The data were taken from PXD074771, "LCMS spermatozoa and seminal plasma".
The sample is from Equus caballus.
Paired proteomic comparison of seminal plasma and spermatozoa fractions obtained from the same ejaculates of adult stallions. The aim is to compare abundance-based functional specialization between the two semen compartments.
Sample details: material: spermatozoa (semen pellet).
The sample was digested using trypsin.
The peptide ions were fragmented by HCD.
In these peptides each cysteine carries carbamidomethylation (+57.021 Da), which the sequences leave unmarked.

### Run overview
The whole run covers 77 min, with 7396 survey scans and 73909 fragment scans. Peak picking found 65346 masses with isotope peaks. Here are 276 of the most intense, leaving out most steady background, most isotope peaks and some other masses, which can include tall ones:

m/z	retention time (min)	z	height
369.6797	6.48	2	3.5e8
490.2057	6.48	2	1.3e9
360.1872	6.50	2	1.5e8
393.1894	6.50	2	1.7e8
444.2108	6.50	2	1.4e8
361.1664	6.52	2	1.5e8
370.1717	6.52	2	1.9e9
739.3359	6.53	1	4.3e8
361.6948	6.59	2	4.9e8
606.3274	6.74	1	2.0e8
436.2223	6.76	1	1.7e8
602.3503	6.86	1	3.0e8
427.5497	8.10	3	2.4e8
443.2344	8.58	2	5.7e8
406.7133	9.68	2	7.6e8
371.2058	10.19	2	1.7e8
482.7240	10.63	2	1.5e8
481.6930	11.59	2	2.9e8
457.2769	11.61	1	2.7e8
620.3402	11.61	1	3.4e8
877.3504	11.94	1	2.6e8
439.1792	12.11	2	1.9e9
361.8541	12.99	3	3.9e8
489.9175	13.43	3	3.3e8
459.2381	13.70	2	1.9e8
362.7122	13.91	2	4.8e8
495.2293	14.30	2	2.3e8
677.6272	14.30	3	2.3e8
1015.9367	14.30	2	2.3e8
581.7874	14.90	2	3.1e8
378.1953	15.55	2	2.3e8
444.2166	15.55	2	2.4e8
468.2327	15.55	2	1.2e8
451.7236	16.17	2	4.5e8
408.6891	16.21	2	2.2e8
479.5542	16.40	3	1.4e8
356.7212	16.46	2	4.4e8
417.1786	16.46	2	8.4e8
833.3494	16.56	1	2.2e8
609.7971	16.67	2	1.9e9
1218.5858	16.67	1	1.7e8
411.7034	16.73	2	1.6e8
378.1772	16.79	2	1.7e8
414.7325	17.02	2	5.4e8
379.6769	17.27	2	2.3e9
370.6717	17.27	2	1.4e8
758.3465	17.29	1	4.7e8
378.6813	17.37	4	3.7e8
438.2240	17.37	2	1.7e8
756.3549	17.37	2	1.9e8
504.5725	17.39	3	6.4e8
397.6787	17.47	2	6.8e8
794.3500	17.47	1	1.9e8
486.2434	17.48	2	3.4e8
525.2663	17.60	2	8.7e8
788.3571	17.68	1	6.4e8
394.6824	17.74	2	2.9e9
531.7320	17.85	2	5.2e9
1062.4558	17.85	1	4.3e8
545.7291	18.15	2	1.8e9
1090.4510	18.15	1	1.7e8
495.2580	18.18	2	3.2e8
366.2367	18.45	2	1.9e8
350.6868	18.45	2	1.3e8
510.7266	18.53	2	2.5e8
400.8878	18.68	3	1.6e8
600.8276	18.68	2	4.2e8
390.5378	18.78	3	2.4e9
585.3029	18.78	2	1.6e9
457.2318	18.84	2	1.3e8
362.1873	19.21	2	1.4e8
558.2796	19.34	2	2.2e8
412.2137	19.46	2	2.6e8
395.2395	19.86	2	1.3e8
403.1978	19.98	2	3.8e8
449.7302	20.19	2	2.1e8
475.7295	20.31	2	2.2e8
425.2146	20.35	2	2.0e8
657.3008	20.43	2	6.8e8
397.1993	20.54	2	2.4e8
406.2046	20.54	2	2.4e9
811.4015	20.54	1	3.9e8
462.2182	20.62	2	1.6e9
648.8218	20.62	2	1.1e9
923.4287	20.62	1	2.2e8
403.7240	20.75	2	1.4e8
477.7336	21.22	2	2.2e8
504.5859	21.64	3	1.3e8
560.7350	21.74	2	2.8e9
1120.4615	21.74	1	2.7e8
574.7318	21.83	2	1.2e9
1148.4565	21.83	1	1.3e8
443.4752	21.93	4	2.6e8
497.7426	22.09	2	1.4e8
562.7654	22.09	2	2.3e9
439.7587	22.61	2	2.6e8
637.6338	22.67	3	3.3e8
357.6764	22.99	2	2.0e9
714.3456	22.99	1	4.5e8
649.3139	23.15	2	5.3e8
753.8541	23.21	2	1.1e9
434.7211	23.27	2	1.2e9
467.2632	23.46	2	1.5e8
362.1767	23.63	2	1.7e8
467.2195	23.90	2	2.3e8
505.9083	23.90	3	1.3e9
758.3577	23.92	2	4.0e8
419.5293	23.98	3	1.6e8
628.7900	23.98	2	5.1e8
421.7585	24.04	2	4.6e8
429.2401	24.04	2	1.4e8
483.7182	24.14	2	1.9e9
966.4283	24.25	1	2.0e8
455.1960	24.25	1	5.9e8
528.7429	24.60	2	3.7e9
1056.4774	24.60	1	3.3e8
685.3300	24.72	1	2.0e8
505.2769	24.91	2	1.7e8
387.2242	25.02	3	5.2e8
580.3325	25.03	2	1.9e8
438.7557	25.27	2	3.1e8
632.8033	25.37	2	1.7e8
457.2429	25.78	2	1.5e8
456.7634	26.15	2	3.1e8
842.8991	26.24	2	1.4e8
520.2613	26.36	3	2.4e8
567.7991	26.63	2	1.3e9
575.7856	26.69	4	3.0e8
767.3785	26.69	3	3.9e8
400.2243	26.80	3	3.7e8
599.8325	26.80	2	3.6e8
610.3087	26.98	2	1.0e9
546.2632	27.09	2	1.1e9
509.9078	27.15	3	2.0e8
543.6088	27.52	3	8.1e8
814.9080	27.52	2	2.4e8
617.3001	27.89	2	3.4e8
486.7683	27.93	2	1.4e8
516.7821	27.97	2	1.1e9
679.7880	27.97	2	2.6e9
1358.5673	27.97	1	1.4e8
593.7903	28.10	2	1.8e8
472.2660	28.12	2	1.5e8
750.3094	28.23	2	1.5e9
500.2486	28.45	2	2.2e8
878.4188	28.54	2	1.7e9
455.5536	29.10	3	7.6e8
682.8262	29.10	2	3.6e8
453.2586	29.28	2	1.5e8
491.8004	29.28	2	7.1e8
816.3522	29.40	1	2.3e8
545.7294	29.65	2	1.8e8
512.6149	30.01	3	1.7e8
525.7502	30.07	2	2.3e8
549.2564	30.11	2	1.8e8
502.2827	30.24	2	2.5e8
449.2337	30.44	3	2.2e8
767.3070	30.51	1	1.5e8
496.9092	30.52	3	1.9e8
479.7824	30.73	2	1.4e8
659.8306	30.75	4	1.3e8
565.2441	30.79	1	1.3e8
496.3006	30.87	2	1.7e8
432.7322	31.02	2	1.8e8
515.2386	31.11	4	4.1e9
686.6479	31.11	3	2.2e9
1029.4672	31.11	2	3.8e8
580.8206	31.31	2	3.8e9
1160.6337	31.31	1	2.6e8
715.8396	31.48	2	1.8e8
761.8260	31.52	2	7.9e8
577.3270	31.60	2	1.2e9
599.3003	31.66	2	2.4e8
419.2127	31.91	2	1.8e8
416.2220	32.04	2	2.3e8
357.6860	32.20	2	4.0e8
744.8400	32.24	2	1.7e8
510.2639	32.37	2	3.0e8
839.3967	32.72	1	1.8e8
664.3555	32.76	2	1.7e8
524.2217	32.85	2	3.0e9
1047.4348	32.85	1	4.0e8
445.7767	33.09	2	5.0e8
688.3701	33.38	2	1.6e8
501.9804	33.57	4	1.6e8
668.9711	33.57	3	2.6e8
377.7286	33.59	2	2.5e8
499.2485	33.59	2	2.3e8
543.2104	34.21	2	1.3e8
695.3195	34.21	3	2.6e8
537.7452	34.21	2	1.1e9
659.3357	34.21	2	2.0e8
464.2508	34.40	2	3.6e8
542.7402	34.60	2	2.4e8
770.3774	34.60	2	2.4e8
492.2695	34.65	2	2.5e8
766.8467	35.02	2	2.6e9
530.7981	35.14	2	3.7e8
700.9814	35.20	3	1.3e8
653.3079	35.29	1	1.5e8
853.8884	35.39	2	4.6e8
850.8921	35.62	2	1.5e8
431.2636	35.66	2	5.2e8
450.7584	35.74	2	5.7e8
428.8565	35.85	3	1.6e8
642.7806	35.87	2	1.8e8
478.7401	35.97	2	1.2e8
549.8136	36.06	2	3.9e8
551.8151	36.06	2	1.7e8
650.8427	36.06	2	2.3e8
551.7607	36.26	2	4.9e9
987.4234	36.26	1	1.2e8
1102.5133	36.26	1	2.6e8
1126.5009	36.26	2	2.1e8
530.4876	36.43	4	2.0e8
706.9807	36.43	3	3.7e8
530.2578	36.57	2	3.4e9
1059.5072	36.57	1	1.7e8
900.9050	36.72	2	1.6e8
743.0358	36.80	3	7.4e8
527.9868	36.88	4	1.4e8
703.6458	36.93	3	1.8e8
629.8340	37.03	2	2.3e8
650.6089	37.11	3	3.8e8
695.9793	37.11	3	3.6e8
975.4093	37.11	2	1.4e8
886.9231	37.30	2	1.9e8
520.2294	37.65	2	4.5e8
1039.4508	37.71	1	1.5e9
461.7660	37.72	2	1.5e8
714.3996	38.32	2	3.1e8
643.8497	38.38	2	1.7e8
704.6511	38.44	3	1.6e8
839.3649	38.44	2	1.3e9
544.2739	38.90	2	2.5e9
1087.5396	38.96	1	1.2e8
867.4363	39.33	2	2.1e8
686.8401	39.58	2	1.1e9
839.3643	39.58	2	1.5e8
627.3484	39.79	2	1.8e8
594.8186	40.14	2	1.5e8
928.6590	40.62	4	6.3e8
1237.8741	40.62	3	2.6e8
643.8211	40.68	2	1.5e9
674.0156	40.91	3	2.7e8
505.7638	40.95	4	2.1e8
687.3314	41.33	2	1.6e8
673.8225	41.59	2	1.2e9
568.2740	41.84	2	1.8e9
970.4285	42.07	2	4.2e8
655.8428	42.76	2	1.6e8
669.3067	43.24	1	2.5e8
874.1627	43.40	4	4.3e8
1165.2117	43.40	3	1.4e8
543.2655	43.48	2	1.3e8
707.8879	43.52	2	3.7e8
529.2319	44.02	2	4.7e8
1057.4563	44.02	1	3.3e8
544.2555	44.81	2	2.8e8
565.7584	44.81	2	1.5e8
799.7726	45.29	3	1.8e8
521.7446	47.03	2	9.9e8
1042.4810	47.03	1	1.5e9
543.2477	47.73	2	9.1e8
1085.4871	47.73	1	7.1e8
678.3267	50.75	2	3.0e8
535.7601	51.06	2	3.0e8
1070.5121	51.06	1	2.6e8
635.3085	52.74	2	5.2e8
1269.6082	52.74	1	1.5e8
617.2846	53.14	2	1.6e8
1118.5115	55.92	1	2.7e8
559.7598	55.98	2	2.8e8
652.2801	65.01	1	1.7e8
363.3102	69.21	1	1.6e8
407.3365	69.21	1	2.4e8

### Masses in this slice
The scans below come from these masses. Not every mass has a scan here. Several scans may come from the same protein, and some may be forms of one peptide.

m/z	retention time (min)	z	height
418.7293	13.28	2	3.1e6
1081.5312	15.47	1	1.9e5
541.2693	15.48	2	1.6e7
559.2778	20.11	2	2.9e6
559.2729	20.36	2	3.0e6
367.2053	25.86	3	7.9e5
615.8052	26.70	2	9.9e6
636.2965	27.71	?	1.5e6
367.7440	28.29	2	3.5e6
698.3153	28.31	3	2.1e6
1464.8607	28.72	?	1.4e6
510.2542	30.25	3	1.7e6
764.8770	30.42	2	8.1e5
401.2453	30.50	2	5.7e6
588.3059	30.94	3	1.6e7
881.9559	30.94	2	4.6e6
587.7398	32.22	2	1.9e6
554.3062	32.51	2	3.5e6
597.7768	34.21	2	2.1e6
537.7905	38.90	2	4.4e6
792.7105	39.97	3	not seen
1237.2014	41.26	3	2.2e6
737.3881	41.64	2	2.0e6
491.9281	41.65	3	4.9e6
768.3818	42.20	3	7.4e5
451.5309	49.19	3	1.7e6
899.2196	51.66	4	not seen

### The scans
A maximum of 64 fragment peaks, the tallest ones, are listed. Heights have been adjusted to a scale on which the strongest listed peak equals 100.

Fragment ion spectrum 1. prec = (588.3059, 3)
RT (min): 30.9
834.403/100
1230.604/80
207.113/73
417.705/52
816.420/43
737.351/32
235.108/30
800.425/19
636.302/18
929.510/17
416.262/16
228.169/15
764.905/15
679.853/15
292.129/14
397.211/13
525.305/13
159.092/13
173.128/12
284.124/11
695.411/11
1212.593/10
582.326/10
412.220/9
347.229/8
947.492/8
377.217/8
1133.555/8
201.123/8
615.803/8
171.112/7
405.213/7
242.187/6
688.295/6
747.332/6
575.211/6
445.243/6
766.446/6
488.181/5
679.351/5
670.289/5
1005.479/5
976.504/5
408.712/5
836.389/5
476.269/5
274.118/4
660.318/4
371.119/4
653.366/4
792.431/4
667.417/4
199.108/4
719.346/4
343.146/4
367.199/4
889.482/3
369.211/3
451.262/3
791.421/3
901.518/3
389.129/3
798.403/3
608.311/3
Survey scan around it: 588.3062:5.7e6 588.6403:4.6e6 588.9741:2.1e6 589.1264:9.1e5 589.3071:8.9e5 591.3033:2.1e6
Peak assignments: [(347.229, "y3"), (476.269, "y4"), (636.302, "y5"), (737.351, "y6"), (834.403, "y7"), (417.705, "y7²⁺"), (947.492, "y8"), (1133.555, "y10"), (1230.604, "y11"), (615.803, "y11²⁺"), (679.853, "y12²⁺"), (764.905, "y14²⁺"), (800.425, "y15²⁺"), (235.108, "b2"), (292.129, "b3"), (405.213, "b4"), (816.420, "b8"), (408.712, "b8²⁺"), (929.510, "b9"), (242.187, "y2-H2O"), (719.346, "y6-H2O"), (1212.593, "y11-H2O"), (791.421, "y15-H2O²⁺"), (274.118, "b3-H2O"), (207.113, "a2"), (377.217, "a4"), (901.518, "a9"), (171.112, "internal GL"), (173.128, "internal SL-CO"), (199.108, "internal PT"), (201.123, "internal SL"), (284.124, "internal PGE"), (397.211, "internal PGEL"), (412.220, "internal KPGE"), (488.181, "internal PTCE"), (575.211, "internal PTCES"), (688.295, "internal PTCESL")]
Likeliest peptide: YAGLKPGELPTCESLK, probability 99%
From: Phosphoglycerate mutase (PGAM2, A0A9L0SBP2)

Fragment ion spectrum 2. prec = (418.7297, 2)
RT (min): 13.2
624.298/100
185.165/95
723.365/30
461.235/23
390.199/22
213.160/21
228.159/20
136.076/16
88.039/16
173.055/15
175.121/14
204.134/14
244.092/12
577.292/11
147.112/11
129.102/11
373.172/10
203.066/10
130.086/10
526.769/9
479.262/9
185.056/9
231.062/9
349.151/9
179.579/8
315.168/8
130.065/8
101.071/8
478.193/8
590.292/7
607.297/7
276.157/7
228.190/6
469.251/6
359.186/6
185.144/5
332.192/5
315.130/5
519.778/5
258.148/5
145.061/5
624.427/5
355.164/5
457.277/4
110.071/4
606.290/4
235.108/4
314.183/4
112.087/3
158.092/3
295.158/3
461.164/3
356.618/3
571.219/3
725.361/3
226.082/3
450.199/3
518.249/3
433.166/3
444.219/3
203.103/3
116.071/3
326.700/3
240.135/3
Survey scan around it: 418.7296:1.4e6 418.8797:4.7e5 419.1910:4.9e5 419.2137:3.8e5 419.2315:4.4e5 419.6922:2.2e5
Peak assignments: [(147.112, "y1"), (276.157, "y2"), (390.199, "y3"), (461.235, "y4"), (624.298, "y5"), (723.365, "y6"), (213.160, "b2"), (129.102, "y1-H2O"), (130.086, "y1-NH3"), (258.148, "y2-H2O"), (373.172, "y3-NH3"), (606.290, "y5-H2O"), (185.165, "a2"), (226.082, "internal NE-H2O"), (235.108, "internal YA"), (244.092, "internal NE"), (315.130, "internal ANE"), (349.151, "internal YAN"), (478.193, "internal YANE"), (136.076, "immonium Y")]
Likeliest peptide: IVYANEK, probability 99%
From: Carboxypeptidase E (CPE, A0A9L0RG82)

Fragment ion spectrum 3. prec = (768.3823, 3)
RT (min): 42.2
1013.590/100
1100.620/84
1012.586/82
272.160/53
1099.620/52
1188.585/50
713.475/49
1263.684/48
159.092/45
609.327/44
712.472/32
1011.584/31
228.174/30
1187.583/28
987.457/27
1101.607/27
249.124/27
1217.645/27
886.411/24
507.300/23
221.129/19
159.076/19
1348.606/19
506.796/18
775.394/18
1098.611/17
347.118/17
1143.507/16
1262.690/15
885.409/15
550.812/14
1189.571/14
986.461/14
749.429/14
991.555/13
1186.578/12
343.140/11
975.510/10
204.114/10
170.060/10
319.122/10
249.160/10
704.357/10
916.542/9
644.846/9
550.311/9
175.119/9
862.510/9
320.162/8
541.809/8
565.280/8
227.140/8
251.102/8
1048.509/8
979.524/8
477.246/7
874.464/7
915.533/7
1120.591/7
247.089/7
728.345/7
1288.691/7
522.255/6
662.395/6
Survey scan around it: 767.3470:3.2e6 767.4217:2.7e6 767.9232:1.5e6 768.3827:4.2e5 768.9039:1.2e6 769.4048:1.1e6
Peak assignments: [(175.119, "y1"), (704.357, "y6"), (775.394, "y7"), (874.464, "y8"), (975.510, "y9"), (1143.507, "b10"), (159.092, "immonium W")]
Likeliest peptide: FVAHVCDWGALATVATEEAVR via the M+1 peak, probability 85%; else something unlisted, probability 15%
From: Cellular repressor of E1A stimulateds 1 (CREG1, F6XUV6)

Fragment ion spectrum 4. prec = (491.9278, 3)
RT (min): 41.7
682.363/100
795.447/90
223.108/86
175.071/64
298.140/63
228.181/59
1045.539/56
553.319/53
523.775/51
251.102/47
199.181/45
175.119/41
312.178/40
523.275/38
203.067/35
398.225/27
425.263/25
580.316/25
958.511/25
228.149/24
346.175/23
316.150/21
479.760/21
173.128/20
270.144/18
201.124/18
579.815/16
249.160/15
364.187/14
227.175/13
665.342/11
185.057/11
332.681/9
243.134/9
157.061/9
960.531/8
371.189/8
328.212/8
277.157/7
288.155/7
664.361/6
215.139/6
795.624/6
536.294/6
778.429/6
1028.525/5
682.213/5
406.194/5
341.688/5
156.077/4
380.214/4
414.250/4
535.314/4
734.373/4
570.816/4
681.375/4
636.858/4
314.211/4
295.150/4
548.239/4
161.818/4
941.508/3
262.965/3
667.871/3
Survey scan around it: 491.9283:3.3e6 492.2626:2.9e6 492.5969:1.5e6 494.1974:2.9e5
Peak assignments: [(175.119, "y1"), (312.178, "y2"), (425.263, "y3"), (553.319, "y4"), (682.363, "y5"), (341.688, "y5²⁺"), (795.447, "y6"), (398.225, "y6²⁺"), (958.511, "y7"), (479.760, "y7²⁺"), (1045.539, "y8"), (523.275, "y8²⁺"), (579.815, "y9²⁺"), (203.067, "b2"), (316.150, "b3"), (295.150, "y2-NH3"), (536.294, "y4-NH3"), (665.342, "y5-NH3"), (332.681, "y5-H2O²⁺"), (778.429, "y6-NH3"), (1028.525, "y8-NH3"), (570.816, "y9-H2O²⁺"), (185.057, "b2-H2O"), (298.140, "b3-H2O"), (175.071, "a2"), (288.155, "a3"), (173.128, "internal SL-CO"), (199.181, "internal LI-CO"), (201.124, "internal SL"), (215.139, "internal LE-CO"), (223.108, "internal SY-CO"), (227.175, "internal LI"), (243.134, "internal LE"), (249.160, "internal YL-CO"), (251.102, "internal SY"), (277.157, "internal YL"), (346.175, "internal ISY-H2O"), (364.187, "internal ISY"), (371.189, "internal LEQ"), (406.194, "internal YLE")]
Likeliest peptide: DSLISYLEQIHR, probability 99%
From: Carboxypeptidase E (CPE, A0A9L0RG82)

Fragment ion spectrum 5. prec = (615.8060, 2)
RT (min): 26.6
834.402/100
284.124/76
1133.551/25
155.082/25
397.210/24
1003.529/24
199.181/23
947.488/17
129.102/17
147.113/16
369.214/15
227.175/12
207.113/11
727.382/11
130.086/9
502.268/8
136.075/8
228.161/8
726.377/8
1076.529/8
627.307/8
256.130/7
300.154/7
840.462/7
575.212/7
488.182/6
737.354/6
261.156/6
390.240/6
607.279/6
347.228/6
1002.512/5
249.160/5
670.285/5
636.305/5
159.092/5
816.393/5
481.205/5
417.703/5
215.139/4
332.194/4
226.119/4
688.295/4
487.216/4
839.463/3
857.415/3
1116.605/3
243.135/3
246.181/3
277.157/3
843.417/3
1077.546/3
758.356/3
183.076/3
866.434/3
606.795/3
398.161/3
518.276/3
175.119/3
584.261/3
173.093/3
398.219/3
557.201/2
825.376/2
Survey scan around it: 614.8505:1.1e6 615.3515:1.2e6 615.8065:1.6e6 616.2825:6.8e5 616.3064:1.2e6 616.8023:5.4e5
Against scan 1, this peptide measures about 532.30 Da lighter. Shared peaks include that scan's y3, y5, y6, y7, y7²⁺, y8 and y10. Moved by the same mass: that scan's b8 to 284.124 (b3 here), b9 to 397.210 (b4 here).
Peak assignments: [(147.113, "y1"), (347.228, "y3"), (636.305, "y5"), (737.354, "y6"), (834.402, "y7"), (417.703, "y7²⁺"), (947.488, "y8"), (1076.529, "y9"), (1133.551, "y10"), (155.082, "b2"), (284.124, "b3"), (397.210, "b4"), (129.102, "y1-H2O"), (130.086, "y1-NH3"), (816.393, "y7-H2O"), (256.130, "a3"), (369.214, "a4"), (606.795, "p-H2O²⁺"), (215.139, "internal EL-CO"), (243.135, "internal EL"), (300.154, "internal GEL"), (488.182, "internal PTCE"), (575.212, "internal PTCES"), (688.295, "internal PTCESL")]
Likeliest peptide: PGELPTCESLK, probability 99%
From: Phosphoglycerate mutase (PGAM2, A0A9L0SBP2)

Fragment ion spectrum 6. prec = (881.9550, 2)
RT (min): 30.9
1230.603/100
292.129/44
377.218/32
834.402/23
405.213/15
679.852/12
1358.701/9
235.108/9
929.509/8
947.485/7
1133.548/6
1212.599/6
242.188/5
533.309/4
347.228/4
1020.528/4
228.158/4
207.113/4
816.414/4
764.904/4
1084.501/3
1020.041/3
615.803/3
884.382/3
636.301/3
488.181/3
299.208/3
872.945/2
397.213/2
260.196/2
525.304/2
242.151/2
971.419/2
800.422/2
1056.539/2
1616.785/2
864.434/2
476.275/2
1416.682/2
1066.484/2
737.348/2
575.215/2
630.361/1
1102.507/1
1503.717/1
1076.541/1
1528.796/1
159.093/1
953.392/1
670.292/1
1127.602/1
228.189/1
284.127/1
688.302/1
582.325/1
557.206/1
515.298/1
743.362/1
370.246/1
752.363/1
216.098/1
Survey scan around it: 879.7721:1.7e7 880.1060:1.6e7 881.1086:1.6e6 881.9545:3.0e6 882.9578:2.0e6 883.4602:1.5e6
Same neutral mass as scan 1, at another charge and at about the same time. Recurring here: scan 1's y7, y8, y10, y11, y11²⁺, y12²⁺, y14²⁺ and y15²⁺.
Peak assignments: [(260.196, "y2"), (347.228, "y3"), (476.275, "y4"), (636.301, "y5"), (737.348, "y6"), (834.402, "y7"), (947.485, "y8"), (1076.541, "y9"), (1133.548, "y10"), (1230.603, "y11"), (615.803, "y11²⁺"), (1358.701, "y12"), (679.852, "y12²⁺"), (1528.796, "y14"), (764.904, "y14²⁺"), (800.422, "y15²⁺"), (235.108, "b2"), (292.129, "b3"), (405.213, "b4"), (533.309, "b5"), (630.361, "b6"), (929.509, "b9"), (1127.602, "b11"), (1416.682, "b13"), (1503.717, "b14"), (752.363, "b14²⁺"), (1616.785, "b15"), (242.188, "y2-H2O"), (1212.599, "y11-H2O"), (515.298, "b5-H2O"), (743.362, "b14-H2O²⁺"), (207.113, "a2"), (377.218, "a4"), (872.945, "p-H2O²⁺"), (242.151, "internal AGL"), (299.208, "internal GLK"), (370.246, "internal AGLK"), (488.181, "internal PTCE"), (575.215, "internal PTCES"), (688.302, "internal PTCESL")]
Likeliest peptide: YAGLKPGELPTCESLK, probability 99%
From: Phosphoglycerate mutase (PGAM2, A0A9L0SBP2)

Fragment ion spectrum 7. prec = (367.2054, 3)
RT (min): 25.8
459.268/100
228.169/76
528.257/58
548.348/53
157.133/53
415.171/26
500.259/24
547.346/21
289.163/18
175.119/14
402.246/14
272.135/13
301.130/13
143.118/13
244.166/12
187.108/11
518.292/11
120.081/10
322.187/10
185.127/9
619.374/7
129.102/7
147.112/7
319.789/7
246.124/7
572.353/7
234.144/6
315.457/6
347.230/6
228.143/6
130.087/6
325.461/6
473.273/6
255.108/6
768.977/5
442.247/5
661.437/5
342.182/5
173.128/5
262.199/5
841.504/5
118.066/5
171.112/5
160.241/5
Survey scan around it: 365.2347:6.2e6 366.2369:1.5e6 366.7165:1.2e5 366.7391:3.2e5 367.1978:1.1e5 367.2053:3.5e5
Peak assignments: [(175.119, "y1"), (289.163, "y2"), (402.246, "y3"), (459.268, "y4"), (572.353, "y5"), (301.130, "b2"), (415.171, "b4"), (528.257, "b5"), (272.135, "y2-NH3"), (500.259, "a5")]
Likeliest peptide: HYGGLIGLNR, probability 99%
From: Phosphoglycerate mutase (BPGM, A0A3Q2H955)

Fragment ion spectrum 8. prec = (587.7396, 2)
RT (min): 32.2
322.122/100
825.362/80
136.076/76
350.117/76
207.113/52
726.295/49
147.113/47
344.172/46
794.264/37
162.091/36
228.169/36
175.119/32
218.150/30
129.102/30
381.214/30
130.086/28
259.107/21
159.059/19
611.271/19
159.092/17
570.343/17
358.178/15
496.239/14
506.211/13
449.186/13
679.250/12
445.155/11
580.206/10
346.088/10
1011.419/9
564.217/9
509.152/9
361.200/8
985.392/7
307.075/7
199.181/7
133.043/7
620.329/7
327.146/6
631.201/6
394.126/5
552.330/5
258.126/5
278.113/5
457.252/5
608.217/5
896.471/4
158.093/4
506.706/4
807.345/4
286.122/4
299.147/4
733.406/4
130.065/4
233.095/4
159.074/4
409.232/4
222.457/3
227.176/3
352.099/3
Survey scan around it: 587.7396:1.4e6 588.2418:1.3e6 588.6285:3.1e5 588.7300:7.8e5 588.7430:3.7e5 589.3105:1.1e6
Peak assignments: nothing assigned
Likeliest peptide: no peptide assigned

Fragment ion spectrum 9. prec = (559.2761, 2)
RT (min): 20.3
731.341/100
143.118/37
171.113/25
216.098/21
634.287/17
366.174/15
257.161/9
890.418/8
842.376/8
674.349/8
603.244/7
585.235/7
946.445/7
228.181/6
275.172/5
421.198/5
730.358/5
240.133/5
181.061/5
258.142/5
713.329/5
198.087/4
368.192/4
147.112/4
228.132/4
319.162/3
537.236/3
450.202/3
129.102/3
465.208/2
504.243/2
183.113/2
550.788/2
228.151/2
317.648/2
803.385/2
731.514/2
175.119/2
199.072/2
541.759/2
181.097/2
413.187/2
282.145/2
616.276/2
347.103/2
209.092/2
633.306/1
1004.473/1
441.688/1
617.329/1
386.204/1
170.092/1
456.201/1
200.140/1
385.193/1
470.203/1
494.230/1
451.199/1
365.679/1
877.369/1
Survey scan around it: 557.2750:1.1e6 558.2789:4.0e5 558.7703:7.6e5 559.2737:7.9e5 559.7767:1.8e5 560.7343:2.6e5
Peak assignments: [(175.119, "y1"), (504.243, "y4"), (617.329, "y5"), (674.349, "y6"), (803.385, "y7"), (890.418, "y8"), (1004.473, "y9"), (228.132, "b2"), (494.230, "y9-NH3²⁺"), (200.140, "a2")]
Likeliest peptide: LNSEGLEEAR, probability 70%; else LGGSEPDRMR, probability 15%; else LGGSCRDPQK, probability 5%
More than one sequence is compatible with the scan.
From: Phosphoglycerate mutase (BPGM, A0A3Q2H955), if the peptide is right

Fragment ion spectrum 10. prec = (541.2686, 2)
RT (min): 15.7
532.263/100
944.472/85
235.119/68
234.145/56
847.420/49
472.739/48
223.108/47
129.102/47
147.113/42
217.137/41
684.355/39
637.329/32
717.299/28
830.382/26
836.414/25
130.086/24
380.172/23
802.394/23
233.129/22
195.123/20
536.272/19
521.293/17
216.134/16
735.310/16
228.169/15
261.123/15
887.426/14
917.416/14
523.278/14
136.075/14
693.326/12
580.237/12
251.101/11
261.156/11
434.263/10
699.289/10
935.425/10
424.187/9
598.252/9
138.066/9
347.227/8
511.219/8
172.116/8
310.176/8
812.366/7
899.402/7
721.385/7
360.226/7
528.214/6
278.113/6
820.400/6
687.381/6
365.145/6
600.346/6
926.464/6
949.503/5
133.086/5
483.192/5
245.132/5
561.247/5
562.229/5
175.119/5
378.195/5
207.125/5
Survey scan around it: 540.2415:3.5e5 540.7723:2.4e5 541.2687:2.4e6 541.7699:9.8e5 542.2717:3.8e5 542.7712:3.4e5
Peak assignments: [(147.113, "y1"), (234.145, "y2"), (347.227, "y3"), (434.263, "y4"), (521.293, "y5"), (684.355, "y6"), (847.420, "y7"), (944.472, "y8"), (472.739, "y8²⁺"), (235.119, "b2"), (561.247, "b4"), (735.310, "b6"), (935.425, "b8"), (129.102, "y1-H2O"), (130.086, "y1-NH3"), (216.134, "y2-H2O"), (926.464, "y8-H2O"), (380.172, "b3-H2O"), (717.299, "b6-H2O"), (830.382, "b7-H2O"), (917.416, "b8-H2O"), (207.125, "a2"), (532.263, "p-H2O²⁺"), (223.108, "internal YS-CO"), (233.129, "internal PY-CO"), (251.101, "internal YS"), (261.123, "internal PY"), (424.187, "internal PYY"), (511.219, "internal PYYS"), (598.252, "internal PYYSS"), (136.075, "immonium Y")]
Likeliest peptide: HPYYSSISK, probability 99%
From: Phosphoglycerate mutase (PGAM2, A0A9L0SBP2)

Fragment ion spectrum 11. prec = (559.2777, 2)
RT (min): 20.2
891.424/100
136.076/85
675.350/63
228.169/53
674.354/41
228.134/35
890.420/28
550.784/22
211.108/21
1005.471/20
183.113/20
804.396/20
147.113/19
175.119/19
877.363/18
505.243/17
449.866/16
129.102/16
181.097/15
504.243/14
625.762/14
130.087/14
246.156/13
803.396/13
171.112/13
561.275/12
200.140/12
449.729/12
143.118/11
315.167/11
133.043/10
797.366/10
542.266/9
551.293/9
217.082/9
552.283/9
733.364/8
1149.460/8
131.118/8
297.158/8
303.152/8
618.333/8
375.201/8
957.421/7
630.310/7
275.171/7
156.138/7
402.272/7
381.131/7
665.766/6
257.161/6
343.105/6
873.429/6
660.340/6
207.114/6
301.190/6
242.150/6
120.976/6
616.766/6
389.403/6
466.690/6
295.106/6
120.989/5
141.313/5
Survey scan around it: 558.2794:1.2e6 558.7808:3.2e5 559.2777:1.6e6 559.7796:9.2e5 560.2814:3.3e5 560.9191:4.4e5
Peak assignments: [(175.119, "y1"), (246.156, "y2"), (375.201, "y3"), (504.243, "y4"), (674.354, "y6"), (803.396, "y7"), (890.420, "y8"), (228.134, "b2"), (315.167, "b3"), (211.108, "b2-NH3"), (297.158, "b3-H2O"), (200.140, "a2")]
Likeliest peptide: LNSEGLEEAR, probability 99%
From: Phosphoglycerate mutase (BPGM, A0A3Q2H955)

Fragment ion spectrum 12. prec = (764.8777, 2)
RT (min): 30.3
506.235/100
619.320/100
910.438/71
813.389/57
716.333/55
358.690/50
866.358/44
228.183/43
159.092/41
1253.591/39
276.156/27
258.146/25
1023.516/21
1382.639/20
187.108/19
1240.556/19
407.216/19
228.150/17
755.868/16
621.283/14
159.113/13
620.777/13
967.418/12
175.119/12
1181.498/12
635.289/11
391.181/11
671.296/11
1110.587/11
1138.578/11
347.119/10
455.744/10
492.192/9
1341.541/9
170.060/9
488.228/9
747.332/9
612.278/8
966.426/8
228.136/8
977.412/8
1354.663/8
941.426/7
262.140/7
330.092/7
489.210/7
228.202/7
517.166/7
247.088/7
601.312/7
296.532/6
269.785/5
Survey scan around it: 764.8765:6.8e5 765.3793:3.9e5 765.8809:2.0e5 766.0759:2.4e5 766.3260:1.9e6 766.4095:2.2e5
Peak assignments: [(276.156, "y2"), (391.181, "y3"), (716.333, "y6"), (813.389, "y7"), (910.438, "y8"), (1023.516, "y9"), (506.235, "b4"), (619.320, "b5"), (358.690, "b6²⁺"), (407.216, "b7²⁺"), (455.744, "b8²⁺"), (1138.578, "b10"), (1253.591, "b11"), (1382.639, "b12"), (258.146, "y2-H2O"), (488.228, "b4-H2O"), (489.210, "b4-NH3"), (601.312, "b5-H2O"), (755.868, "p-H2O²⁺"), (635.289, "internal PPPPMD")]
Likeliest peptide: RSFDIPPPPMDEK, probability 99%
From: Phosphoglycerate mutase (PGAM2, A0A9L0SBP2)

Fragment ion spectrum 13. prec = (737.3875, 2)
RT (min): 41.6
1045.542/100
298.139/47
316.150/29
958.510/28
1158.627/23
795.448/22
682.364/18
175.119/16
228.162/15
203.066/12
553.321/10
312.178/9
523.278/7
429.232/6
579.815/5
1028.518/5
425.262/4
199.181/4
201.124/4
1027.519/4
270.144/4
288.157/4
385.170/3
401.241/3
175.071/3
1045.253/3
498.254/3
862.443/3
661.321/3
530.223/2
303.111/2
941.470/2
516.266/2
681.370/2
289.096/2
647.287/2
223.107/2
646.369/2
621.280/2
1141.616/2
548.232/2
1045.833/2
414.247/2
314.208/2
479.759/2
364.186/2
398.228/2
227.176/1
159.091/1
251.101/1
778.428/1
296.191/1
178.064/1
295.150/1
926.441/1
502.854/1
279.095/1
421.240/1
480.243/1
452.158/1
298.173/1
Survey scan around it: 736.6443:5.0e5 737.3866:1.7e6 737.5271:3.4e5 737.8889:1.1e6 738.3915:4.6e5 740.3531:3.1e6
Same neutral mass as scan 4, in a different charge state and at about the same time. Recurring here: that scan's y5, y6, y6²⁺, y7, y7²⁺, y8, y8²⁺ and y9²⁺.
Peak assignments: [(175.119, "y1"), (312.178, "y2"), (425.262, "y3"), (553.321, "y4"), (682.364, "y5"), (795.448, "y6"), (398.228, "y6²⁺"), (958.510, "y7"), (479.759, "y7²⁺"), (1045.542, "y8"), (523.278, "y8²⁺"), (1158.627, "y9"), (579.815, "y9²⁺"), (203.066, "b2"), (316.150, "b3"), (429.232, "b4"), (516.266, "b5"), (295.150, "y2-NH3"), (1028.518, "y8-NH3"), (298.139, "b3-H2O"), (498.254, "b5-H2O"), (661.321, "b6-H2O"), (175.071, "a2"), (288.157, "a3"), (401.241, "a4"), (199.181, "internal LI-CO"), (201.124, "internal SL"), (223.107, "internal SY-CO"), (227.176, "internal LI"), (251.101, "internal SY"), (314.208, "internal SLI"), (364.186, "internal ISY")]
Likeliest peptide: DSLISYLEQIHR, probability 99%
From: Carboxypeptidase E (CPE, A0A9L0RG82)

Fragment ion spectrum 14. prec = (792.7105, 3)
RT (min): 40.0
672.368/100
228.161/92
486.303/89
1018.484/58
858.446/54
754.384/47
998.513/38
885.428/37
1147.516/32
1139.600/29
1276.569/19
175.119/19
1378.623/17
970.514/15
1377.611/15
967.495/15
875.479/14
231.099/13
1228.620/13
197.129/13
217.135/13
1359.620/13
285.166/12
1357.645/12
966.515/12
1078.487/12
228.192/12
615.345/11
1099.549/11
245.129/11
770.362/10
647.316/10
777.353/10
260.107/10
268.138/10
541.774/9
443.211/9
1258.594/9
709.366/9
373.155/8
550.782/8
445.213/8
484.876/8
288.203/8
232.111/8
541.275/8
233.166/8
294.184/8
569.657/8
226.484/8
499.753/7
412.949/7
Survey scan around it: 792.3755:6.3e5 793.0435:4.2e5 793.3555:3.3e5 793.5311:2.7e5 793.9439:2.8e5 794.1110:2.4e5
Peak assignments: [(175.119, "y1"), (288.203, "y2"), (486.303, "y4"), (615.345, "y5"), (672.368, "y6"), (858.446, "y7"), (1018.484, "y8"), (1147.516, "y9"), (1276.569, "y10"), (1377.611, "y11"), (285.166, "b2"), (754.384, "b7"), (885.428, "b8"), (443.211, "b8²⁺"), (998.513, "b9"), (499.753, "b9²⁺"), (1099.549, "b10"), (1228.620, "b11"), (1357.645, "b12"), (1359.620, "y11-H2O"), (268.138, "b2-NH3"), (541.275, "b10-H2O²⁺"), (541.774, "b10-NH3²⁺"), (970.514, "a9"), (217.135, "internal ML-CO"), (231.099, "internal TE"), (245.129, "internal ML"), (1378.623, "y11 13C")]
Likeliest peptide: QRPSLGDMLTEECWGEPTIR via the M+1 peak, probability 99%
From: WAP four-disulfide core domain 11 (WFDC11, A0A3Q2GTU8)

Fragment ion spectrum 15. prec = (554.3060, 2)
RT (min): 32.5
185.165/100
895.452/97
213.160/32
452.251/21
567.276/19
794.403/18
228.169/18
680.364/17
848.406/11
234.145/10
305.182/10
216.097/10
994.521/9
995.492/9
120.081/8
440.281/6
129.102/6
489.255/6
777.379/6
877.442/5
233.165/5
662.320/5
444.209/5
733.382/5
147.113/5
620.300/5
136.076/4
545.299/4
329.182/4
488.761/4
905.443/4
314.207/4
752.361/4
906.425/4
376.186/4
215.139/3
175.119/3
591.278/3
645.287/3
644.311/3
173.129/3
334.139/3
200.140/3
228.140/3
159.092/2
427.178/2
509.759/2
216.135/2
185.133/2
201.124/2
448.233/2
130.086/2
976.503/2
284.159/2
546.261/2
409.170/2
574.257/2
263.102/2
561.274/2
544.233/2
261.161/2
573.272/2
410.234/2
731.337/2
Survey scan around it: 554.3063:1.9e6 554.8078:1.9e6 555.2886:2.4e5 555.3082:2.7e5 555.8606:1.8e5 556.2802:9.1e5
Peak assignments: [(147.113, "y1"), (234.145, "y2"), (305.182, "y3"), (452.251, "y4"), (567.276, "y5"), (680.364, "y6"), (794.403, "y7"), (895.452, "y8"), (448.233, "y8²⁺"), (994.521, "y9"), (213.160, "b2"), (314.207, "b3"), (129.102, "y1-H2O"), (130.086, "y1-NH3"), (216.135, "y2-H2O"), (777.379, "y7-NH3"), (877.442, "y8-H2O"), (976.503, "y9-H2O"), (488.761, "y9-H2O²⁺"), (489.255, "y9-NH3²⁺"), (185.165, "a2"), (545.299, "p-H2O²⁺"), (173.129, "internal VT-CO"), (201.124, "internal VT"), (216.097, "internal TN"), (263.102, "internal DF"), (329.182, "internal TNL"), (334.139, "internal DFA"), (444.209, "internal TNLD"), (120.081, "immonium F")]
Likeliest peptide: LVTNLDFASK, probability 99%
From: Beta-hexosaminidase (HEXA, A0A5F5PPC4)
Probable co-eluting peptide: IFDLTQTDR, charge 2, m/z 554.79; its peaks: y1 175.119, b2 261.161, b3 376.186, y5 620.300, y6 733.382, y7 848.406

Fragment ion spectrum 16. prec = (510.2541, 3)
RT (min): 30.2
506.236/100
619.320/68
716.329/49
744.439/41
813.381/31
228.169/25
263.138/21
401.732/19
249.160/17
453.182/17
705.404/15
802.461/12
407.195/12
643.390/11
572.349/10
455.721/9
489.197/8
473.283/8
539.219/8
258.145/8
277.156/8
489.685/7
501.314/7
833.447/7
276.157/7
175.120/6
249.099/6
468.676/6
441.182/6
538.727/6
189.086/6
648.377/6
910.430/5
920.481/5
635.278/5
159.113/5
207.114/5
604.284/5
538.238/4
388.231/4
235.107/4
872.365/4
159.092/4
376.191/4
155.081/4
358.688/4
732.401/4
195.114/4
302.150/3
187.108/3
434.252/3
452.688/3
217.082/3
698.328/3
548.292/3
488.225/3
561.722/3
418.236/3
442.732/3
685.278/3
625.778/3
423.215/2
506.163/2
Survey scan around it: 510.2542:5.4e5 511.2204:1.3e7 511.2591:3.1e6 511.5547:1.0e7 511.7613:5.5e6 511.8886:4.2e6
The same neutral mass as scan 12, in a different charge state and at about the same time. Shared peaks include that scan's b4, b5, b6²⁺, y2, y6, y7 and y8.
Peak assignments: [(276.157, "y2"), (716.329, "y6"), (813.381, "y7"), (407.195, "y7²⁺"), (910.430, "y8"), (455.721, "y8²⁺"), (506.236, "b4"), (619.320, "b5"), (358.688, "b6²⁺"), (258.145, "y2-H2O"), (488.225, "b4-H2O"), (195.114, "internal PP"), (207.114, "internal SF-CO"), (235.107, "internal SF"), (441.182, "internal PPMD")]
Likeliest peptide: RSFDIPPPPMDEK, probability 90%
From: Phosphoglycerate mutase (PGAM2, A0A9L0SBP2)

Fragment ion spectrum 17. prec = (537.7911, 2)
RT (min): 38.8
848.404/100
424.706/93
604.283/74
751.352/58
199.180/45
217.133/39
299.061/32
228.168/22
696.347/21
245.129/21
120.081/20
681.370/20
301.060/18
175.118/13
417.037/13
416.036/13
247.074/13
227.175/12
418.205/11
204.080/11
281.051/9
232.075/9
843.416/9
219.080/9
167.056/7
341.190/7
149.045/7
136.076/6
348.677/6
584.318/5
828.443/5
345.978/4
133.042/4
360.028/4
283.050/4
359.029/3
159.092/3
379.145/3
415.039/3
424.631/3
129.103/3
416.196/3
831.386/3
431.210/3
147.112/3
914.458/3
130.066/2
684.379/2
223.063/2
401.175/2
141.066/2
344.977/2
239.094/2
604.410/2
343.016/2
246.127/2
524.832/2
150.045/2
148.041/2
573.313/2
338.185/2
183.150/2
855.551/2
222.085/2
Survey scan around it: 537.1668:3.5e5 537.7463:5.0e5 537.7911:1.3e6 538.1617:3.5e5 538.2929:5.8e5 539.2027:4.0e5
Peak assignments: [(175.118, "y1"), (418.205, "y3"), (604.283, "y4"), (751.352, "y5"), (848.404, "y6"), (424.706, "y6²⁺"), (227.175, "b2"), (401.175, "y3-NH3"), (416.196, "y6-NH3²⁺"), (199.180, "a2"), (217.133, "internal PF-CO"), (245.129, "internal PF"), (431.210, "internal PFW"), (120.081, "immonium F"), (159.092, "immonium W")]
Likeliest peptide: LLPFWNER, probability 98%
From: Phosphoglycerate mutase (BPGM, A0A3Q2H955)

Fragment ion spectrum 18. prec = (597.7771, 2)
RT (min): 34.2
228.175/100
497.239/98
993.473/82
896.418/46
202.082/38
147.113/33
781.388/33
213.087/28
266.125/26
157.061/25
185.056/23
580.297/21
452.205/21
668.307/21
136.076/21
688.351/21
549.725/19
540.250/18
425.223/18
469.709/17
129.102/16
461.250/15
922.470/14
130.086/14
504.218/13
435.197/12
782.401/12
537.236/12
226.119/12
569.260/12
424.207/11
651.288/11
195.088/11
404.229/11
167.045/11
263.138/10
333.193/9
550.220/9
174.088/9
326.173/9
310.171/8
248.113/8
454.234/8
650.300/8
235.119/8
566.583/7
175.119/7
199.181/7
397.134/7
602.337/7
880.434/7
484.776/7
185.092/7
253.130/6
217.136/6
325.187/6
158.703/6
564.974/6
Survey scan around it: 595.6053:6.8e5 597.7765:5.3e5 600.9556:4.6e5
Peak assignments: [(147.113, "y1"), (425.223, "y3"), (540.250, "y4"), (668.307, "y5"), (781.388, "y6"), (896.418, "y7"), (993.473, "y8"), (497.239, "y8²⁺"), (202.082, "b2"), (129.102, "y1-H2O"), (130.086, "y1-NH3"), (650.300, "y5-H2O"), (651.288, "y5-NH3"), (185.056, "b2-NH3"), (397.134, "b4-NH3"), (174.088, "a2"), (185.092, "internal PD-CO"), (213.087, "internal PD"), (326.173, "internal PDI"), (569.260, "internal PDIQD")]
Likeliest peptide: SNPDIQDFMK, probability 99%
From: Beta-hexosaminidase (HEXA, A0A5F5PPC4)

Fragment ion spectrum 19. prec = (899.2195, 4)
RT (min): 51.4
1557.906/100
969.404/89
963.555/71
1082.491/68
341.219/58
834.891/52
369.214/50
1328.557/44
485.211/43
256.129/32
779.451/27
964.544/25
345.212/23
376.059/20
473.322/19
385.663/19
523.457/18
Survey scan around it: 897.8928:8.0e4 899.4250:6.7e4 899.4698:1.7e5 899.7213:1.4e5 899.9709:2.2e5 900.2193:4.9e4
Peak assignments: [(345.212, "y3"), (1557.906, "y14"), (779.451, "y14²⁺"), (963.555, "y18²⁺"), (385.663, "b7²⁺"), (969.404, "b9"), (485.211, "b9²⁺"), (1082.491, "b10"), (1328.557, "b12"), (834.891, "b15²⁺"), (256.129, "internal PTG"), (341.219, "internal LNL"), (369.214, "internal LPTG")]
Likeliest peptide: HLEGMSDQAIMDLNLPTGIPIVYELDAALKPTK, probability 60%; else something unlisted, probability 40%
From: Phosphoglycerate mutase (PGAM2, A0A9L0SBP2), if the peptide is right

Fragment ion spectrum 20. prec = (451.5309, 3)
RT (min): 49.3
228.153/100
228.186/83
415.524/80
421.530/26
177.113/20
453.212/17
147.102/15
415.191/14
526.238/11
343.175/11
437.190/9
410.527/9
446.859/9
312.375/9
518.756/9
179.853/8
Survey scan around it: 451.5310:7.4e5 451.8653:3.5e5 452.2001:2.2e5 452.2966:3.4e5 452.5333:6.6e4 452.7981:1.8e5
Peak assignments: nothing assigned
Likeliest peptide: unknown

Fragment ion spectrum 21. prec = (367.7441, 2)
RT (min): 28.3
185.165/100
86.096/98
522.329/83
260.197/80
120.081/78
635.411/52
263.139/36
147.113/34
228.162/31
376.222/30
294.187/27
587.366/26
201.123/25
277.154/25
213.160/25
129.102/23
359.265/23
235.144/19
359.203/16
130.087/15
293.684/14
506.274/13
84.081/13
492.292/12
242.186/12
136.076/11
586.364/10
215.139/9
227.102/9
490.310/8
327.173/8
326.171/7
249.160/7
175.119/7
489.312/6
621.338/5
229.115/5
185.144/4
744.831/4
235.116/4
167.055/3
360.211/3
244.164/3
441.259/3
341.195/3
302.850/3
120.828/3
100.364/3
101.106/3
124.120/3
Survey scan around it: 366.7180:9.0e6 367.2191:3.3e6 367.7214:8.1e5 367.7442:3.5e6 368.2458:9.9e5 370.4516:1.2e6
Peak assignments: nothing assigned
Likeliest peptide: none found

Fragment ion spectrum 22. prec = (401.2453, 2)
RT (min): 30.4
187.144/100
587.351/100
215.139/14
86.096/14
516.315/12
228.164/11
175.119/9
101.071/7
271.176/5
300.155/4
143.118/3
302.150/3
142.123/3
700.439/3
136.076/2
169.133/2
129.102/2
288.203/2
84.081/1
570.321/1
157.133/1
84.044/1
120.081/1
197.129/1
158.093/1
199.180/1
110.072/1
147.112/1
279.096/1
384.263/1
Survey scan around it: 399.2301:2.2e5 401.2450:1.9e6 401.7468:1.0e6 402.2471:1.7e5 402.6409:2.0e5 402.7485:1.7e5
Peak assignments: [(175.119, "y1"), (288.203, "y2"), (516.315, "y4"), (587.351, "y5"), (700.439, "y6"), (215.139, "b2"), (158.093, "y1-NH3"), (271.176, "y2-NH3"), (384.263, "y3-NH3"), (570.321, "y5-NH3"), (197.129, "b2-H2O"), (187.144, "a2"), (300.155, "internal IAD"), (86.096, "immonium L/I")]
Likeliest peptide: TIADIIR, probability 98%
From: T-complex protein 1 subunit gamma (CCT3, A0A5F5PWF7)

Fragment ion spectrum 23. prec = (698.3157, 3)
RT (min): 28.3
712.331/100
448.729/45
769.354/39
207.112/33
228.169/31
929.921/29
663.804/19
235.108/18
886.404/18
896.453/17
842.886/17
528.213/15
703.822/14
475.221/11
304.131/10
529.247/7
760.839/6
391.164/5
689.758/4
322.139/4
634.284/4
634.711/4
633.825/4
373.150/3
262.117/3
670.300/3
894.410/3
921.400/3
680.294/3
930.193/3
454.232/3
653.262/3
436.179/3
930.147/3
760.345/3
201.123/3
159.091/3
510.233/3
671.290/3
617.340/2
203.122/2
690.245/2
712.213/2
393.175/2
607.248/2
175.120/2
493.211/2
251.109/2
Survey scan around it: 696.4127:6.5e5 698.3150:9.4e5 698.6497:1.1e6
Peak assignments: [(175.120, "y1"), (896.453, "y7"), (448.729, "y7²⁺"), (663.804, "y11²⁺"), (712.331, "y12²⁺"), (769.354, "y13²⁺"), (842.886, "y14²⁺"), (886.404, "y15²⁺"), (929.921, "y16²⁺"), (235.108, "b2"), (322.139, "b3"), (703.822, "y12-NH3²⁺"), (760.345, "y13-H2O²⁺"), (760.839, "y13-NH3²⁺"), (921.400, "y16-NH3²⁺"), (304.131, "b3-H2O"), (391.164, "b4-H2O"), (653.262, "b6-NH3"), (207.112, "a2"), (262.117, "internal FN"), (436.179, "internal SSFN"), (528.213, "internal PPMSD")]
Likeliest peptide: AYSSFNPPMSDPNRPPCR, probability 99%
From: Carboxypeptidase E (CPE, A0A9L0RG82)

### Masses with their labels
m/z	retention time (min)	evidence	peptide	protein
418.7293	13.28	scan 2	IVYANEK	CPE
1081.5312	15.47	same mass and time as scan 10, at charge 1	HPYYSSISK	PGAM2
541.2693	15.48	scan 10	HPYYSSISK	PGAM2
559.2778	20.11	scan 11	LNSEGLEEAR	BPGM
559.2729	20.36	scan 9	LNSEGLEEAR (uncertain)	BPGM, if the peptide is right
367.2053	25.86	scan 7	HYGGLIGLNR	BPGM
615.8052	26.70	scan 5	PGELPTCESLK	PGAM2
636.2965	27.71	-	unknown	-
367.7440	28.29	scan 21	unknown	-
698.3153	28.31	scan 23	AYSSFNPPMSDPNRPPCR	CPE
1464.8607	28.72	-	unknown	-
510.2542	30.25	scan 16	RSFDIPPPPMDEK	PGAM2
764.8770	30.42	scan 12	RSFDIPPPPMDEK	PGAM2
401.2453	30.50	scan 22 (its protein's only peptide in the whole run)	TIADIIR	CCT3 (rests on one peptide)
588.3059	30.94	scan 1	YAGLKPGELPTCESLK	PGAM2
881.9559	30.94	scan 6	YAGLKPGELPTCESLK	PGAM2
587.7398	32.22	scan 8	unknown	-
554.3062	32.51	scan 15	LVTNLDFASK	HEXA
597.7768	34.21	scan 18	SNPDIQDFMK	HEXA
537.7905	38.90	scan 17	LLPFWNER	BPGM
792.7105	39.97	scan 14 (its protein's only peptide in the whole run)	QRPSLGDMLTEECWGEPTIR via the M+1 peak	WFDC11 (rests on one peptide)
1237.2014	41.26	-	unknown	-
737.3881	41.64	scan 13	DSLISYLEQIHR	CPE
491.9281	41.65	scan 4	DSLISYLEQIHR	CPE
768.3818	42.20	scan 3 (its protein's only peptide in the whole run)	FVAHVCDWGALATVATEEAVR via the M+1 peak	CREG1 (rests on one peptide)
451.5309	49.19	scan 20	unknown	-
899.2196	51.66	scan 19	HLEGMSDQAIMDLNLPTGIPIVYELDAALKPTK (uncertain)	PGAM2, if the peptide is right

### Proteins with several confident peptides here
- Scans 1, 5, 6, 10, 12 and 16: 4 peptides of Phosphoglycerate mutase (PGAM2, A0A9L0SBP2). These scans cover residues 117-138 and 142-157 of its 253 residues. Scan 19 may belong here too.
- Scans 2, 4, 13 and 23: 3 peptides of Carboxypeptidase E (CPE, A0A9L0RG82). These scans cover residues 197-203, 284-301 and 373-384 of its 486 residues.
- Scans 7, 11 and 17: 3 peptides of Phosphoglycerate mutase (BPGM, A0A3Q2H955). These scans cover residues 30-39, 91-100 and 165-172 of its 265 residues. Scan 9 may belong here too.
- Scans 15 and 18: 2 peptides of Beta-hexosaminidase (HEXA, A0A5F5PPC4). These scans cover residues 331-340 and 489-498 of its 529 residues.